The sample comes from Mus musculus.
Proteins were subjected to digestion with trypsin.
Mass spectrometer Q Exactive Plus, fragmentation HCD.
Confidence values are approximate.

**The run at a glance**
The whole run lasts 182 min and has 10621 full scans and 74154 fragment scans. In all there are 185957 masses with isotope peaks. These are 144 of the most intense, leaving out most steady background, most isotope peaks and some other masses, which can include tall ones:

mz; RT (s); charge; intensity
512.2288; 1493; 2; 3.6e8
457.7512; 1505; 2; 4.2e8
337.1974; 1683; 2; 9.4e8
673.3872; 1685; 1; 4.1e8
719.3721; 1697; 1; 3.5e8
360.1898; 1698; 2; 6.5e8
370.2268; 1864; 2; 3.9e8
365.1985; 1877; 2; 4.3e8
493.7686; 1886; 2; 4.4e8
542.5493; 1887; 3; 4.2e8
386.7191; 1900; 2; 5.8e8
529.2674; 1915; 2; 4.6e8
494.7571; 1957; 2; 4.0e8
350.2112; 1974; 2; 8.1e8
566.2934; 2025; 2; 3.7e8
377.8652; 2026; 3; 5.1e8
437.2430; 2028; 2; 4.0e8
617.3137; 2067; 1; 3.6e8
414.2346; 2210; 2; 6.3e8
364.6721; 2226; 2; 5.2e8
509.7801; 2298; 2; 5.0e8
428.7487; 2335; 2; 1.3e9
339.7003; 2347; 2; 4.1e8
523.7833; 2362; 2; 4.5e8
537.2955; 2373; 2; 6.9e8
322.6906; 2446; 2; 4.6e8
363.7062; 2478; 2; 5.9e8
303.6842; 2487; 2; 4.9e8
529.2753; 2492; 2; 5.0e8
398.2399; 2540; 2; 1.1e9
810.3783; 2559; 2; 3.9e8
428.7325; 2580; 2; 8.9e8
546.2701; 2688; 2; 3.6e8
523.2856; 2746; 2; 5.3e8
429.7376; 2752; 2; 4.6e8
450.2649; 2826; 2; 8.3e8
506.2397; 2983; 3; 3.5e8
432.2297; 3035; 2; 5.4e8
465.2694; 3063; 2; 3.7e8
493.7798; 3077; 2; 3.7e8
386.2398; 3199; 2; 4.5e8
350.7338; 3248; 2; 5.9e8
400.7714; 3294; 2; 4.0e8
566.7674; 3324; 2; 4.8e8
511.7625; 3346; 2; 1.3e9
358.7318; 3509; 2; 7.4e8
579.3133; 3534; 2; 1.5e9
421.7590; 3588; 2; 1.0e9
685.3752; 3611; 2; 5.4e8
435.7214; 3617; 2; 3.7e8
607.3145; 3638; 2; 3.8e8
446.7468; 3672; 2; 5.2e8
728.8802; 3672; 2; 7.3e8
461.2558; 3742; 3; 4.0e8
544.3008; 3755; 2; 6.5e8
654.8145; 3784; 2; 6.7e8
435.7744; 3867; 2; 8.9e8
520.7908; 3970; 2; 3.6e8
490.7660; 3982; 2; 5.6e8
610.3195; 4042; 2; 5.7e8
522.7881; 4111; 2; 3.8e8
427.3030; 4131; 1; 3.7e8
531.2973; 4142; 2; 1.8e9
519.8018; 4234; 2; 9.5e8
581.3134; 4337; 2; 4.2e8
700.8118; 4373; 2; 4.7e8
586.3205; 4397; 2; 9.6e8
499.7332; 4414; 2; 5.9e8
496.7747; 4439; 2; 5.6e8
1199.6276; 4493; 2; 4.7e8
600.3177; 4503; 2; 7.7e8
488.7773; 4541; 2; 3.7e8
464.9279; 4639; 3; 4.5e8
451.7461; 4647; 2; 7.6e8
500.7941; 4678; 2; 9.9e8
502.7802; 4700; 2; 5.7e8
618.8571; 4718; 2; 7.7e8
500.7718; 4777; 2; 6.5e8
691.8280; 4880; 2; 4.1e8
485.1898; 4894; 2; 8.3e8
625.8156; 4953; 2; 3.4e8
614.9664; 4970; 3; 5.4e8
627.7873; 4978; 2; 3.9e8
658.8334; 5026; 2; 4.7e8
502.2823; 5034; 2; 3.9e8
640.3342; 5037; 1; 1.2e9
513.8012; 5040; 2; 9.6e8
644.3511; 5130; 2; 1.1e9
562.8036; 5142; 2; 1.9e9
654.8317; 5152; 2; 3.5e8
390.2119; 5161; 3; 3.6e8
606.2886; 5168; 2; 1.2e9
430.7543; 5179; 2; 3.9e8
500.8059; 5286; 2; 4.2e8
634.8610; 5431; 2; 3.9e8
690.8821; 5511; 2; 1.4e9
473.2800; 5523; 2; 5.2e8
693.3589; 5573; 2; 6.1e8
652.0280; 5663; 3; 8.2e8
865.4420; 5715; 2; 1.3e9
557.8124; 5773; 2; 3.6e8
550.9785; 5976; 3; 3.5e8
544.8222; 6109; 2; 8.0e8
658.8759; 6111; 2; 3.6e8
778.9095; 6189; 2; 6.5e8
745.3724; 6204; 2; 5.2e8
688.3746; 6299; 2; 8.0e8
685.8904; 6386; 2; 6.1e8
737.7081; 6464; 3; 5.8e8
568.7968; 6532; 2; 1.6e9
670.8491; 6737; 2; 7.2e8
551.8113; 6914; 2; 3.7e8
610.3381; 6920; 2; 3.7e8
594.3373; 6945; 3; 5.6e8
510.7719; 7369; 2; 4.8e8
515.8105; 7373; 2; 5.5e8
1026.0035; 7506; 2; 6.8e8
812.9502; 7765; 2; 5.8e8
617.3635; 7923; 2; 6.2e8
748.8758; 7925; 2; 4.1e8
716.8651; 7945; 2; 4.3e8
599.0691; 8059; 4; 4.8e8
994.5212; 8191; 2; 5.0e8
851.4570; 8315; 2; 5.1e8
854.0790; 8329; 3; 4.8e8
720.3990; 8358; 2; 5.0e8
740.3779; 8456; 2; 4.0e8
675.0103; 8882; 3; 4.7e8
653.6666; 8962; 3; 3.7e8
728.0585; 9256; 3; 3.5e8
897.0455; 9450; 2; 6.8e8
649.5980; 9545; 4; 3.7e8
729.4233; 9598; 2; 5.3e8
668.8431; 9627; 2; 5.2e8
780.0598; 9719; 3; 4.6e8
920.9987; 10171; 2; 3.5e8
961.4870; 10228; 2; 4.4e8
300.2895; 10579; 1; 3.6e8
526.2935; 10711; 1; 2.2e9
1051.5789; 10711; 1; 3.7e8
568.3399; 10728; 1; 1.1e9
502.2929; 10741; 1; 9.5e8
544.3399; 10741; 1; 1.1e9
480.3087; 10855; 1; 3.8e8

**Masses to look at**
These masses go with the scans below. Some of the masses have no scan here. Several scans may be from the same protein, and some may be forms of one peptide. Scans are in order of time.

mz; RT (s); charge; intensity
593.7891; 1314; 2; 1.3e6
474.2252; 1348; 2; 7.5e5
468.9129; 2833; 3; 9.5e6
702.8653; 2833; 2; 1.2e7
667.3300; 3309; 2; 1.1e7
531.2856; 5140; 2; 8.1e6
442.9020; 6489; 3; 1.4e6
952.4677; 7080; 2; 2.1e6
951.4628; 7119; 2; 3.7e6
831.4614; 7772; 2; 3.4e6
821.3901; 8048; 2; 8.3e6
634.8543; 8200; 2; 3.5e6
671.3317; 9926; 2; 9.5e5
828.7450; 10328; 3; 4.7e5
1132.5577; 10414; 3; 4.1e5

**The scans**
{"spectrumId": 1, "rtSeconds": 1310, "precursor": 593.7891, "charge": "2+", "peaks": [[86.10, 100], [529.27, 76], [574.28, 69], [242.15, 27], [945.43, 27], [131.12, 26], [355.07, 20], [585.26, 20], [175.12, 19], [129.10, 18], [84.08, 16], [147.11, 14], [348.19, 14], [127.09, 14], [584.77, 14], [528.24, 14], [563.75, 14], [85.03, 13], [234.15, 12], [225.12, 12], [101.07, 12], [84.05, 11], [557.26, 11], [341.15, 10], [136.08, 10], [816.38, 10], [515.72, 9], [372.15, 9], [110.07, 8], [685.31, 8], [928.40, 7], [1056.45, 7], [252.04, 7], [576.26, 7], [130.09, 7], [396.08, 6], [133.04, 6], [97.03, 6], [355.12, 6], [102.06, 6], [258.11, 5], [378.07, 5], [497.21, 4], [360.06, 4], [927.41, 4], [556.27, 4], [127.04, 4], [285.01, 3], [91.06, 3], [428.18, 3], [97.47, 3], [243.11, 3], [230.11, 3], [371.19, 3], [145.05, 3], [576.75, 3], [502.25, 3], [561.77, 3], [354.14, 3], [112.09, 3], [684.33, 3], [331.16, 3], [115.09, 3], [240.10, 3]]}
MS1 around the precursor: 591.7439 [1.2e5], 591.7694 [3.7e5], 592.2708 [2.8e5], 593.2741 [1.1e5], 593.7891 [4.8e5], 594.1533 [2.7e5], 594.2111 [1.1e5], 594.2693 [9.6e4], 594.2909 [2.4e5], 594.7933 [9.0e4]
Annotated peaks:
E-H2O immonium	84.05
K-NH3 immonium	84.08
L/I immonium	86.10
Q immonium	101.07
E immonium	102.06
y1-H2O	129.10
y1-NH3	130.09
y1	147.11
b2-NH3	225.12
int. QE-CO	230.11
y2	234.15
int. QE-H2O	240.10
b2	242.15
int. NQ	243.11
int. QE	258.11
y3-NH3	331.16
int. PEN	341.15
y3	348.19
int. QEN-H2O	354.14
b3	371.19
int. QEN	372.15
y9-H2O^2	528.24
y5-H2O	556.27
y5-NH3	557.26
y5	574.28
y6-H2O	684.33
y6-NH3	685.31
y7	816.38
y8-NH3	928.40
y8	945.43
y9-NH3	1056.45
Candidate peptides:
1. IQENQPENSK - near certain

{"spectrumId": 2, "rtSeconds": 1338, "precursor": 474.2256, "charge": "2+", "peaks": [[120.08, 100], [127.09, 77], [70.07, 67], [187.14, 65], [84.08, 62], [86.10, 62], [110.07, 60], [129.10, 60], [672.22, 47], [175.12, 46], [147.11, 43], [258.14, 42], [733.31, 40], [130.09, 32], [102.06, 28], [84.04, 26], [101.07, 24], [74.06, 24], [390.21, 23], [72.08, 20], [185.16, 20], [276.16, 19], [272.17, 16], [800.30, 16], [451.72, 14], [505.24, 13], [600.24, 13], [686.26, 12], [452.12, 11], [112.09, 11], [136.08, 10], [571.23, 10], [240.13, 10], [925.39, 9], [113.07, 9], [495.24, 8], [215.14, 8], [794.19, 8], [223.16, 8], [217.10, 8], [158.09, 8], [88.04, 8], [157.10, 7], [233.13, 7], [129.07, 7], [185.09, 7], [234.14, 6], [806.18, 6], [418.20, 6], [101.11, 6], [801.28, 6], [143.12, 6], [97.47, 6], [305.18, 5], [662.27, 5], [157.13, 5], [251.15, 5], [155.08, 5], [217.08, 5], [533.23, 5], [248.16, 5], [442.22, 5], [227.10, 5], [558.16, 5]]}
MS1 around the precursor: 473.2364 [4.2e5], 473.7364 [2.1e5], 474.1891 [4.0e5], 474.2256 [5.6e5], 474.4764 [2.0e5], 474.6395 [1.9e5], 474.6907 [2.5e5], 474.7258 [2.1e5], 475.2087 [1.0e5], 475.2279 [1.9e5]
Annotated peaks:
a1	74.06
E-H2O immonium	84.04
L/I immonium	86.10
D immonium	88.04
E immonium	102.06
R-NH3 immonium	112.09
y1-NH3	158.09
y1	175.12
a2	187.14
b2	215.14
y3	418.20
y4	533.23
y5	662.27
y6	733.31
Candidate peptides:
1. TIAEDNER - near certain

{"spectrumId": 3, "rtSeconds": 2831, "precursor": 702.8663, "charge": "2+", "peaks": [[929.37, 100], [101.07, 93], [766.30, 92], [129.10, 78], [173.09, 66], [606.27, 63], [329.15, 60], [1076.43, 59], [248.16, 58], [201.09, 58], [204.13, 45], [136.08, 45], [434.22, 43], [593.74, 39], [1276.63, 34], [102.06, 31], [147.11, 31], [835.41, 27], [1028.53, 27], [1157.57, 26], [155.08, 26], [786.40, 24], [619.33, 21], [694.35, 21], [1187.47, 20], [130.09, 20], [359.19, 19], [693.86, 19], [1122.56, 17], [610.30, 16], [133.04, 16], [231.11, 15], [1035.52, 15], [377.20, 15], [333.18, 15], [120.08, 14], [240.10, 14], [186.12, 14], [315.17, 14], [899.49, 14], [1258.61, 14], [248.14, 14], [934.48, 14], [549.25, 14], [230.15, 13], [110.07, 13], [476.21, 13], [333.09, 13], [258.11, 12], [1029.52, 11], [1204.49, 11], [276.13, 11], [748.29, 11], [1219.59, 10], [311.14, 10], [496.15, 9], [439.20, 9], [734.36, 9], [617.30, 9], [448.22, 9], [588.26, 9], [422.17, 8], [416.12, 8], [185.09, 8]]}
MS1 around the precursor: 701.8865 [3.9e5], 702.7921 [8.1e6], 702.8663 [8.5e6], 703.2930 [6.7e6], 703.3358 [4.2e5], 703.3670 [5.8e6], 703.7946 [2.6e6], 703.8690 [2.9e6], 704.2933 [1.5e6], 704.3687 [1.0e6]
Annotated peaks:
E immonium	102.06
y1-H2O	129.10
y1-NH3	130.09
y1	147.11
b2	186.12
y2-H2O	230.15
y2	248.16
y3-H2O	359.19
y3	377.20
y11^2	610.30
y5	619.33
parent-H2O^2	693.86
parent-NH3^2	694.35
y6	734.36
b8	786.40
y7	835.41
b9	899.49
y8	934.48
b10	1028.53
y9	1035.52
y10	1122.56
b11	1157.57
b12	1258.61
y12	1276.63
Candidate peptides:
1. KGPSTVTDLEETK - near certain

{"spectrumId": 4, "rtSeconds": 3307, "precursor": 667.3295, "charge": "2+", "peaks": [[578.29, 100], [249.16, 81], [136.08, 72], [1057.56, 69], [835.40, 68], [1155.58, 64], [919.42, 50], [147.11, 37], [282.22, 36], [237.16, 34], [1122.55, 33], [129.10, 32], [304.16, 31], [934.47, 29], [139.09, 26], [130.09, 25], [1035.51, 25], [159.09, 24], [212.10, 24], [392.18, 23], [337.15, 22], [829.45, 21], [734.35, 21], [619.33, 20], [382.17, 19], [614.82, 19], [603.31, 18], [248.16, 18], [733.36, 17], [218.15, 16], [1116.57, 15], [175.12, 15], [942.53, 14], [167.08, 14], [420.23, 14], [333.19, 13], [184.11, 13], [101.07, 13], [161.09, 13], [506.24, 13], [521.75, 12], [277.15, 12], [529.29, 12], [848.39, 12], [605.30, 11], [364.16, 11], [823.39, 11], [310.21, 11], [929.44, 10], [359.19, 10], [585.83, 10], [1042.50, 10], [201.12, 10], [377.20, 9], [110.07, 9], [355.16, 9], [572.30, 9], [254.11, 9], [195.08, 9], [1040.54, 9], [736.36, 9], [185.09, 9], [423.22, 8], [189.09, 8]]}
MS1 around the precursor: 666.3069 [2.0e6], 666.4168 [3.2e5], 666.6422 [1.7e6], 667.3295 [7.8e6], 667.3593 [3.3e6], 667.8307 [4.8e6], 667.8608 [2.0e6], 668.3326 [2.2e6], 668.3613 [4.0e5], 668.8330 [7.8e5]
Relative to scan 3, this peptide measures about 71.07 Da lighter. Shared peaks include scan 3's y2, y3, y5, y6, y7, y8, y9 and y10.
Annotated peaks:
y1-H2O	129.10
y1-NH3	130.09
y1	147.11
a2	184.11
b2	212.10
y2	248.16
y3-H2O	359.19
y3	377.20
b4-H2O	382.17
y4	506.24
y5	619.33
y6	734.35
y7	835.40
y8	934.47
y9	1035.51
y10	1122.55
Candidate peptides:
1. (+57.02)-GPSTVTDLEETK - likely

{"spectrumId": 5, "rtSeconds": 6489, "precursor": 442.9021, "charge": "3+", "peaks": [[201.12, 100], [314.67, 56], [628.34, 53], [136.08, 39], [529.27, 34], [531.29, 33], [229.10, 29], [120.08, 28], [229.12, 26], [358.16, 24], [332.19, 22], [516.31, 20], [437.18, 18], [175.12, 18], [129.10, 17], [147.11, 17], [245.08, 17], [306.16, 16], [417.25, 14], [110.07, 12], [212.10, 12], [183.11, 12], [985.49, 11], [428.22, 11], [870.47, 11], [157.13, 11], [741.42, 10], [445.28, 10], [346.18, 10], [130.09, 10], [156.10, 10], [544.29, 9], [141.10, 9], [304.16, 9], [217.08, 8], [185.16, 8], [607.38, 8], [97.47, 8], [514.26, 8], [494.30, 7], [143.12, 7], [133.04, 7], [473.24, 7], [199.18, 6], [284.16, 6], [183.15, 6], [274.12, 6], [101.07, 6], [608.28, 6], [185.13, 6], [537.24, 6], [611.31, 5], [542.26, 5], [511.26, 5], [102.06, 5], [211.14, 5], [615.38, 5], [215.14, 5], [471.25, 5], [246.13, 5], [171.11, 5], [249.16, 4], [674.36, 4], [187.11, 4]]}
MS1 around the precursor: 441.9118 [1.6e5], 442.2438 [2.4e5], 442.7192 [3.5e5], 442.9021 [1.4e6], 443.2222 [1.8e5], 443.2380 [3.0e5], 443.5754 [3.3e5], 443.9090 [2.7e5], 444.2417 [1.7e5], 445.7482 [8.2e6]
Annotated peaks:
E immonium	102.06
H immonium	110.07
y1-H2O	129.10
y1-NH3	130.09
y1	147.11
a2	201.12
int. DE-CO	217.08
b2	229.12
int. DE	245.08
y6-NH3^2	306.16
y6^2	314.67
int. IDE	358.16
y4	428.22
int. IIDE	471.25
y5-H2O	511.26
y5	529.27
y6-NH3	611.31
y6	628.34
y7	741.42
y8	870.47
y9	985.49
Candidate peptides:
1. DIIDELVTSGHK - near certain
Likely interfering peptide: LYC(+57.02)IYVAIGQK, charge 3, m/z 443.24; its peaks: y3 332.19, b3 437.18, y4 445.28, y5 516.31

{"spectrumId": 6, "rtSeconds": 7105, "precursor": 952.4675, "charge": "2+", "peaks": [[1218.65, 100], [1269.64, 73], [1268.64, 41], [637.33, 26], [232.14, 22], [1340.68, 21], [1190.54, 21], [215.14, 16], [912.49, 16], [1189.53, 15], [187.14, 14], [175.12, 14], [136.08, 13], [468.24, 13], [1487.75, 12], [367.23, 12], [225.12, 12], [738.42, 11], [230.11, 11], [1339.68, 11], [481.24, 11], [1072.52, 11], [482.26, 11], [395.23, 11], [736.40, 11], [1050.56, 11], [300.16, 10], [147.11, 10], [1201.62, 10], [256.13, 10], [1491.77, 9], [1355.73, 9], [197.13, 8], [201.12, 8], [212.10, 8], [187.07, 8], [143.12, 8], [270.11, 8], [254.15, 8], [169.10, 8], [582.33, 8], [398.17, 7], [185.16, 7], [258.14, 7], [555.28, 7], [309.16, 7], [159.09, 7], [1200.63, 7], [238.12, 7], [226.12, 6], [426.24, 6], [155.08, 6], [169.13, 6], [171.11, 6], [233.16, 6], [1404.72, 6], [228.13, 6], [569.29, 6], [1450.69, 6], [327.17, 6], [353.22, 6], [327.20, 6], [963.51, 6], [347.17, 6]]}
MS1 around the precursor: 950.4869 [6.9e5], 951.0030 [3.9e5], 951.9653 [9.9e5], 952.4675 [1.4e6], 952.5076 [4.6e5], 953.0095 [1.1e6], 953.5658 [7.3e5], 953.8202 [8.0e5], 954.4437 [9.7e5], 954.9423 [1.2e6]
Annotated peaks:
y1	175.12
b2	187.07
y2	232.14
b3-H2O	270.11
y3	347.17
b4-H2O	398.17
y8	912.49
y9	1072.52
y11	1268.64
y11 isotope	1269.64
y12	1339.68
y12 isotope	1340.68
Candidate peptides:
1. N(+0.98)ATQFAPVC(+57.02)PQNIIDGR picked at isotope +2 - very likely

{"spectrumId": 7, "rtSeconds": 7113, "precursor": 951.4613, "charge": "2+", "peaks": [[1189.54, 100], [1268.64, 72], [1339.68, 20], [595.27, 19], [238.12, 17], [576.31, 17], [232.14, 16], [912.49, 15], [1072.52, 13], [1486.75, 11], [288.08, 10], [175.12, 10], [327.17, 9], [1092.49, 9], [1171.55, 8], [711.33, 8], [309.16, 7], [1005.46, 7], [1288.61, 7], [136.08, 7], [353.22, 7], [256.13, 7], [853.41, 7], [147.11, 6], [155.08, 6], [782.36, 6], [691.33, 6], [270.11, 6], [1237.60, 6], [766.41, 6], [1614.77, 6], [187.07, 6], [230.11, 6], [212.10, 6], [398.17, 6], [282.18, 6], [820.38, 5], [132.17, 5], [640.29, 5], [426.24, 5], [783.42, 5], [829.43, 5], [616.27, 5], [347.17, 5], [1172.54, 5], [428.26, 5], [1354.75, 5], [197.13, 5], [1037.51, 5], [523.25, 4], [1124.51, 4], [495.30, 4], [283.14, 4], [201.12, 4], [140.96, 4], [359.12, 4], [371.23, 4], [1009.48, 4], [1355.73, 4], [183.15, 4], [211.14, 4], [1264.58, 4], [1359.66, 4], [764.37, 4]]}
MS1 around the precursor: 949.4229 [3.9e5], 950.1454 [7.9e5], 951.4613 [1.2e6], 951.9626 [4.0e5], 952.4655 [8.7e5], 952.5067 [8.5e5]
Annotated peaks:
y1	175.12
b2	187.07
y2	232.14
b3-H2O	270.11
y3	347.17
b4-H2O	398.17
b6-H2O	616.27
y8	912.49
y9	1072.52
y11	1268.64
y12	1339.68
y13	1486.75
Candidate peptides:
1. N(+0.98)ATQFAPVC(+57.02)PQNIIDGR - near certain

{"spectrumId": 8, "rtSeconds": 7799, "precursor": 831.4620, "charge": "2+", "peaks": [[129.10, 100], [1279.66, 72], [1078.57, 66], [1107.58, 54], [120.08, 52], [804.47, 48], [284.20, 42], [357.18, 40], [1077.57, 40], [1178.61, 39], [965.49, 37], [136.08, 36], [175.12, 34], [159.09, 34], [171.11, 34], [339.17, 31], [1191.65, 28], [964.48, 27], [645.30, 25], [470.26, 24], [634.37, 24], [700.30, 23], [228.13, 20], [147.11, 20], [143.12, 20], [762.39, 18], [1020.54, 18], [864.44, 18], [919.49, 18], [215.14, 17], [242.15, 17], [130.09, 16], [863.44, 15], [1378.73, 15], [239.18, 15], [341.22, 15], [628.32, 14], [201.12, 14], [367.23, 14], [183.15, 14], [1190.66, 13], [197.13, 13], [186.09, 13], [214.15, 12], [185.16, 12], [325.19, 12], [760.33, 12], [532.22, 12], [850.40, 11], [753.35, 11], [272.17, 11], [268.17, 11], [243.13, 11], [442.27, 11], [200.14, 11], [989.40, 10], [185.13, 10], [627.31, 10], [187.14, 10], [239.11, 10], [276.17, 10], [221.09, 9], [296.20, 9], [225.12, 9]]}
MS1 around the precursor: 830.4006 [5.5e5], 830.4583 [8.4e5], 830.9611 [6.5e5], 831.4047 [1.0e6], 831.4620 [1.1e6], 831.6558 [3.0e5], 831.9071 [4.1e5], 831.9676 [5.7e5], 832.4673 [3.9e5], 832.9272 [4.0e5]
Annotated peaks:
F immonium	120.08
a2	143.12
b2	171.11
y1	175.12
int. GIG	228.13
b3	284.20
y6	634.37
y8	804.47
y9	919.49
y10	1020.54
y11	1107.58
y12	1178.61
y13	1279.66
y14	1378.73
Candidate peptides:
1. VALVTASTDGIGFAIAR - near certain
Likely interfering peptide: ELNLILTTGGTGFAPR, charge 2, m/z 830.46; its peaks: b2 243.13, b3 357.18, b4 470.26, y8 762.39, y9 863.44, y10 964.48, y11 1077.57, y12 1190.66

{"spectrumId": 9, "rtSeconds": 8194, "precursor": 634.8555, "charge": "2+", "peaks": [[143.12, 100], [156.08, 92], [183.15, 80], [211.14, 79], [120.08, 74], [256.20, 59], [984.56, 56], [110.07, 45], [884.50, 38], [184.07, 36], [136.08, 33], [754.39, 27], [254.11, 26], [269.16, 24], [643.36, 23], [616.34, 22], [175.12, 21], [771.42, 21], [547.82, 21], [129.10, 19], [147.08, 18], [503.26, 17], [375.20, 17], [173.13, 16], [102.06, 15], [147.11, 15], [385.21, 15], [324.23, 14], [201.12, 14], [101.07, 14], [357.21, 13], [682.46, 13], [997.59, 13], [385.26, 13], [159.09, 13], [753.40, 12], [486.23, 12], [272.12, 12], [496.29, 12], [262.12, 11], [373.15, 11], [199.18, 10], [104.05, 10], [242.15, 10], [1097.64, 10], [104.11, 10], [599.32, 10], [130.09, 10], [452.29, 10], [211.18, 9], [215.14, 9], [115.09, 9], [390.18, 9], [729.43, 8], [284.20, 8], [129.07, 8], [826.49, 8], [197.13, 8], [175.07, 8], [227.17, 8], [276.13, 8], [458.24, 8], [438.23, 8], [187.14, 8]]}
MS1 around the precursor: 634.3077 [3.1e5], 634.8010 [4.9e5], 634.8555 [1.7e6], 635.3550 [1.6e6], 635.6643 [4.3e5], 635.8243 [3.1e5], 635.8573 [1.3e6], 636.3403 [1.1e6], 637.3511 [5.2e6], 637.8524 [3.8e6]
Annotated peaks:
Q immonium	101.07
H immonium	110.07
F immonium	120.08
a2	147.08
y1	156.08
b2	175.07
b3-H2O	254.11
y2	269.16
b3	272.12
int. PLI	324.23
a4	357.21
int. FNL	375.20
b4	385.21
int. QFN	390.18
int. PLIQ	452.29
y4	496.29
int. IQFN	503.26
y9^2	547.82
y5	643.36
y6-NH3	754.39
y6	771.42
y7	884.50
y8	997.59
Candidate peptides:
1. SSPLIQFNLLH - near certain

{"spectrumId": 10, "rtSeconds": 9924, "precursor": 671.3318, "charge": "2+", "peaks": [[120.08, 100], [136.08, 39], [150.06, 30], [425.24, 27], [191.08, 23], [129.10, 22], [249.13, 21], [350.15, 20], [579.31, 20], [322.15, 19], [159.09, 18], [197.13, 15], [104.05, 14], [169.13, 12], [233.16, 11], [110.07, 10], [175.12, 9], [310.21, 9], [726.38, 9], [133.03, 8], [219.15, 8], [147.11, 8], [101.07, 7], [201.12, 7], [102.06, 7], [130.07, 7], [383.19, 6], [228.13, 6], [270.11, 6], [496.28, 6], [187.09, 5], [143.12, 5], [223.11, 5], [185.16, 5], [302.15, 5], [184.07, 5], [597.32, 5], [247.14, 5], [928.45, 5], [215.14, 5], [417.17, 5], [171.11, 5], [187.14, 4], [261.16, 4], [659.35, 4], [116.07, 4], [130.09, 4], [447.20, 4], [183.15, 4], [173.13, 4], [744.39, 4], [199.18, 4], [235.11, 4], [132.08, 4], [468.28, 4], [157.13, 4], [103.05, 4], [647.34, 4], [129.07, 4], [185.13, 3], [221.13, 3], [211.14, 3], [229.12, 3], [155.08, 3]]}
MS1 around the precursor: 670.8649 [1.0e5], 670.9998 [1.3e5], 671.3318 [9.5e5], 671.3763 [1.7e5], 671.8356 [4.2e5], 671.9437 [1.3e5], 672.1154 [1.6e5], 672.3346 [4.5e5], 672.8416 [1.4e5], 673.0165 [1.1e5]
Annotated peaks:
M immonium	104.05
F immonium	120.08
Y immonium	136.08
y1	150.06
W immonium	159.09
int. PV-CO	169.13
int. PV	197.13
int. LD-CO	201.12
int. FV-CO	219.15
int. LD	229.12
int. FV	247.14
y2	249.13
int. PVL	310.21
a2	322.15
b2	350.15
int. PVLD	425.24
b3	447.20
int. PVLDAT	597.32
b5	659.35
b8-H2O	928.45
Candidate peptides:
1. YWPVLDATFVM - near certain

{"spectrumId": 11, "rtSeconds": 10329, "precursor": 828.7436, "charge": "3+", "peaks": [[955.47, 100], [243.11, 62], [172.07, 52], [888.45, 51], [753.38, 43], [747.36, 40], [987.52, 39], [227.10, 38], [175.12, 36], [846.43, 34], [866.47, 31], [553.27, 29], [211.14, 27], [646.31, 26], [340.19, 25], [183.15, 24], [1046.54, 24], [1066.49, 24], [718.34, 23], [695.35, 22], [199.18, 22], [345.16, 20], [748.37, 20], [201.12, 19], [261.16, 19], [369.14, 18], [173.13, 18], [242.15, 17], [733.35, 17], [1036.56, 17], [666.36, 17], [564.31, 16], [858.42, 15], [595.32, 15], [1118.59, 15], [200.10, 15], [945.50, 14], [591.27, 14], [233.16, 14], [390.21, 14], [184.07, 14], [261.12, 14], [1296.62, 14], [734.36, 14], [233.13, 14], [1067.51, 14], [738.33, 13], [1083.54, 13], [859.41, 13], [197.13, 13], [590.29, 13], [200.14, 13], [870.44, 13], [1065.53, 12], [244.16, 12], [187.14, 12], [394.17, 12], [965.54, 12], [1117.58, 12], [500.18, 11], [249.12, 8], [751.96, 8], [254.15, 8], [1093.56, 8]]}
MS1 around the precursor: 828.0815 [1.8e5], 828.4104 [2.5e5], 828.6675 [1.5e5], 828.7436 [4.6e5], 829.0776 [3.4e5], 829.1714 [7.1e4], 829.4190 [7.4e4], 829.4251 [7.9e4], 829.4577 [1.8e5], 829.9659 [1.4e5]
Annotated peaks:
b2	172.07
y2-H2O	200.14
y2-NH3	201.12
b3	243.11
y5	564.31
y10-NH3^2	590.29
y6	695.35
y7	858.42
y8	955.47
y9-NH3	1066.49
y9	1083.54
Candidate peptides:
1. GNAFPEIFYTFLQPYMAQFAK picked at isotope +1 - very likely

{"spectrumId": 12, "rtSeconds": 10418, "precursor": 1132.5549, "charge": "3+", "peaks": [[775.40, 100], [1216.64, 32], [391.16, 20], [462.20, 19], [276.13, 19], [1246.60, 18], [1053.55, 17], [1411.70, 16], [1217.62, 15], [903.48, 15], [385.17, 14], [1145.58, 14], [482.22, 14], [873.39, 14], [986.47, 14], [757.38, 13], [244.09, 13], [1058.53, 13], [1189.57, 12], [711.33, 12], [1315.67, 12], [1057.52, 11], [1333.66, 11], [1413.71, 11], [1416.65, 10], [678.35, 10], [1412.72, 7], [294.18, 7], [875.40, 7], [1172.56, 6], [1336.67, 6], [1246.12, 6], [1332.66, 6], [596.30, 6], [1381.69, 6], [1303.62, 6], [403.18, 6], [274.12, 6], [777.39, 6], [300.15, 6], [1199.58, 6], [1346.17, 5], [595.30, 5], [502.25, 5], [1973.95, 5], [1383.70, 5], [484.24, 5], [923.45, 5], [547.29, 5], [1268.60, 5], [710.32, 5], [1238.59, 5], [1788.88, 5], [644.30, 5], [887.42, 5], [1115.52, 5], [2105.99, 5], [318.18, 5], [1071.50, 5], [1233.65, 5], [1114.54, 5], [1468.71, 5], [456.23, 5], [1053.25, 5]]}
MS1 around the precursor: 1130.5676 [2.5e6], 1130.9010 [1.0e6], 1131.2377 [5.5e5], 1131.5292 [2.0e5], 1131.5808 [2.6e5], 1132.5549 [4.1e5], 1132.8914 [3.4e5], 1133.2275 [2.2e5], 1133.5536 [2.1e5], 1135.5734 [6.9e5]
Annotated peaks:
int. QD	244.09
int. SW	274.12
b2	276.13
y2	294.18
int. DAL	300.15
int. PSAE	385.17
b3	391.16
b4	462.20
y6	678.35
y7-H2O	757.38
y7	775.40
b8-NH3	887.42
y8	903.48
y10	1145.58
y21^2	1189.57
y11	1216.64
y22^2	1246.12
y24^2	1346.17
y18	1973.95
Candidate peptides:
1. FQDALESLLSWMADTEELVANQKPPSAEFK picked at isotope +1 - very likely

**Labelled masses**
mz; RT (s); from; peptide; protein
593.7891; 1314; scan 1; IQENQPENSK; Dst
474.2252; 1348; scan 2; TIAEDNER; Dst
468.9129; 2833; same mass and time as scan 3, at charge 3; KGPSTVTDLEETK; Ap2a2
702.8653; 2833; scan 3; KGPSTVTDLEETK; Ap2a2
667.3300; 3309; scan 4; (+57.02)-GPSTVTDLEETK (uncertain); Ap2a2, if the peptide is right
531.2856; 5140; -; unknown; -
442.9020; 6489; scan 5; DIIDELVTSGHK; Dst
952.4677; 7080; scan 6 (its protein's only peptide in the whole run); N(+0.98)ATQFAPVC(+57.02)PQNIIDGR picked at isotope +2; Nlgn1 (rests on one peptide)
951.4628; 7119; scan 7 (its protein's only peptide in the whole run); N(+0.98)ATQFAPVC(+57.02)PQNIIDGR; Nlgn1 (rests on one peptide)
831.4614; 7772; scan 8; VALVTASTDGIGFAIAR; Dhrs4
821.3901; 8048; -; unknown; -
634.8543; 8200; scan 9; SSPLIQFNLLH; Ap2a2
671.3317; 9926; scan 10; YWPVLDATFVM; Acot9 (or a close relative)
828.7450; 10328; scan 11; GNAFPEIFYTFLQPYMAQFAK picked at isotope +1; Pik3r4
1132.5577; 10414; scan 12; FQDALESLLSWMADTEELVANQKPPSAEFK picked at isotope +1; Dst

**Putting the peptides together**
- Scans 1, 2, 5 and 12: 4 peptides of Dystonin (Dst, Q91ZU6). These scans cover residues 1315-1324, 5328-5357, 5623-5630 and 5705-5716 of its 7393 residues.
- Scans 3 and 9: 2 peptides of AP-2 complex subunit alpha-2 (Ap2a2, P17427). These scans cover residues 516-526 and 619-631 of its 938 residues. Scan 4 may belong here too.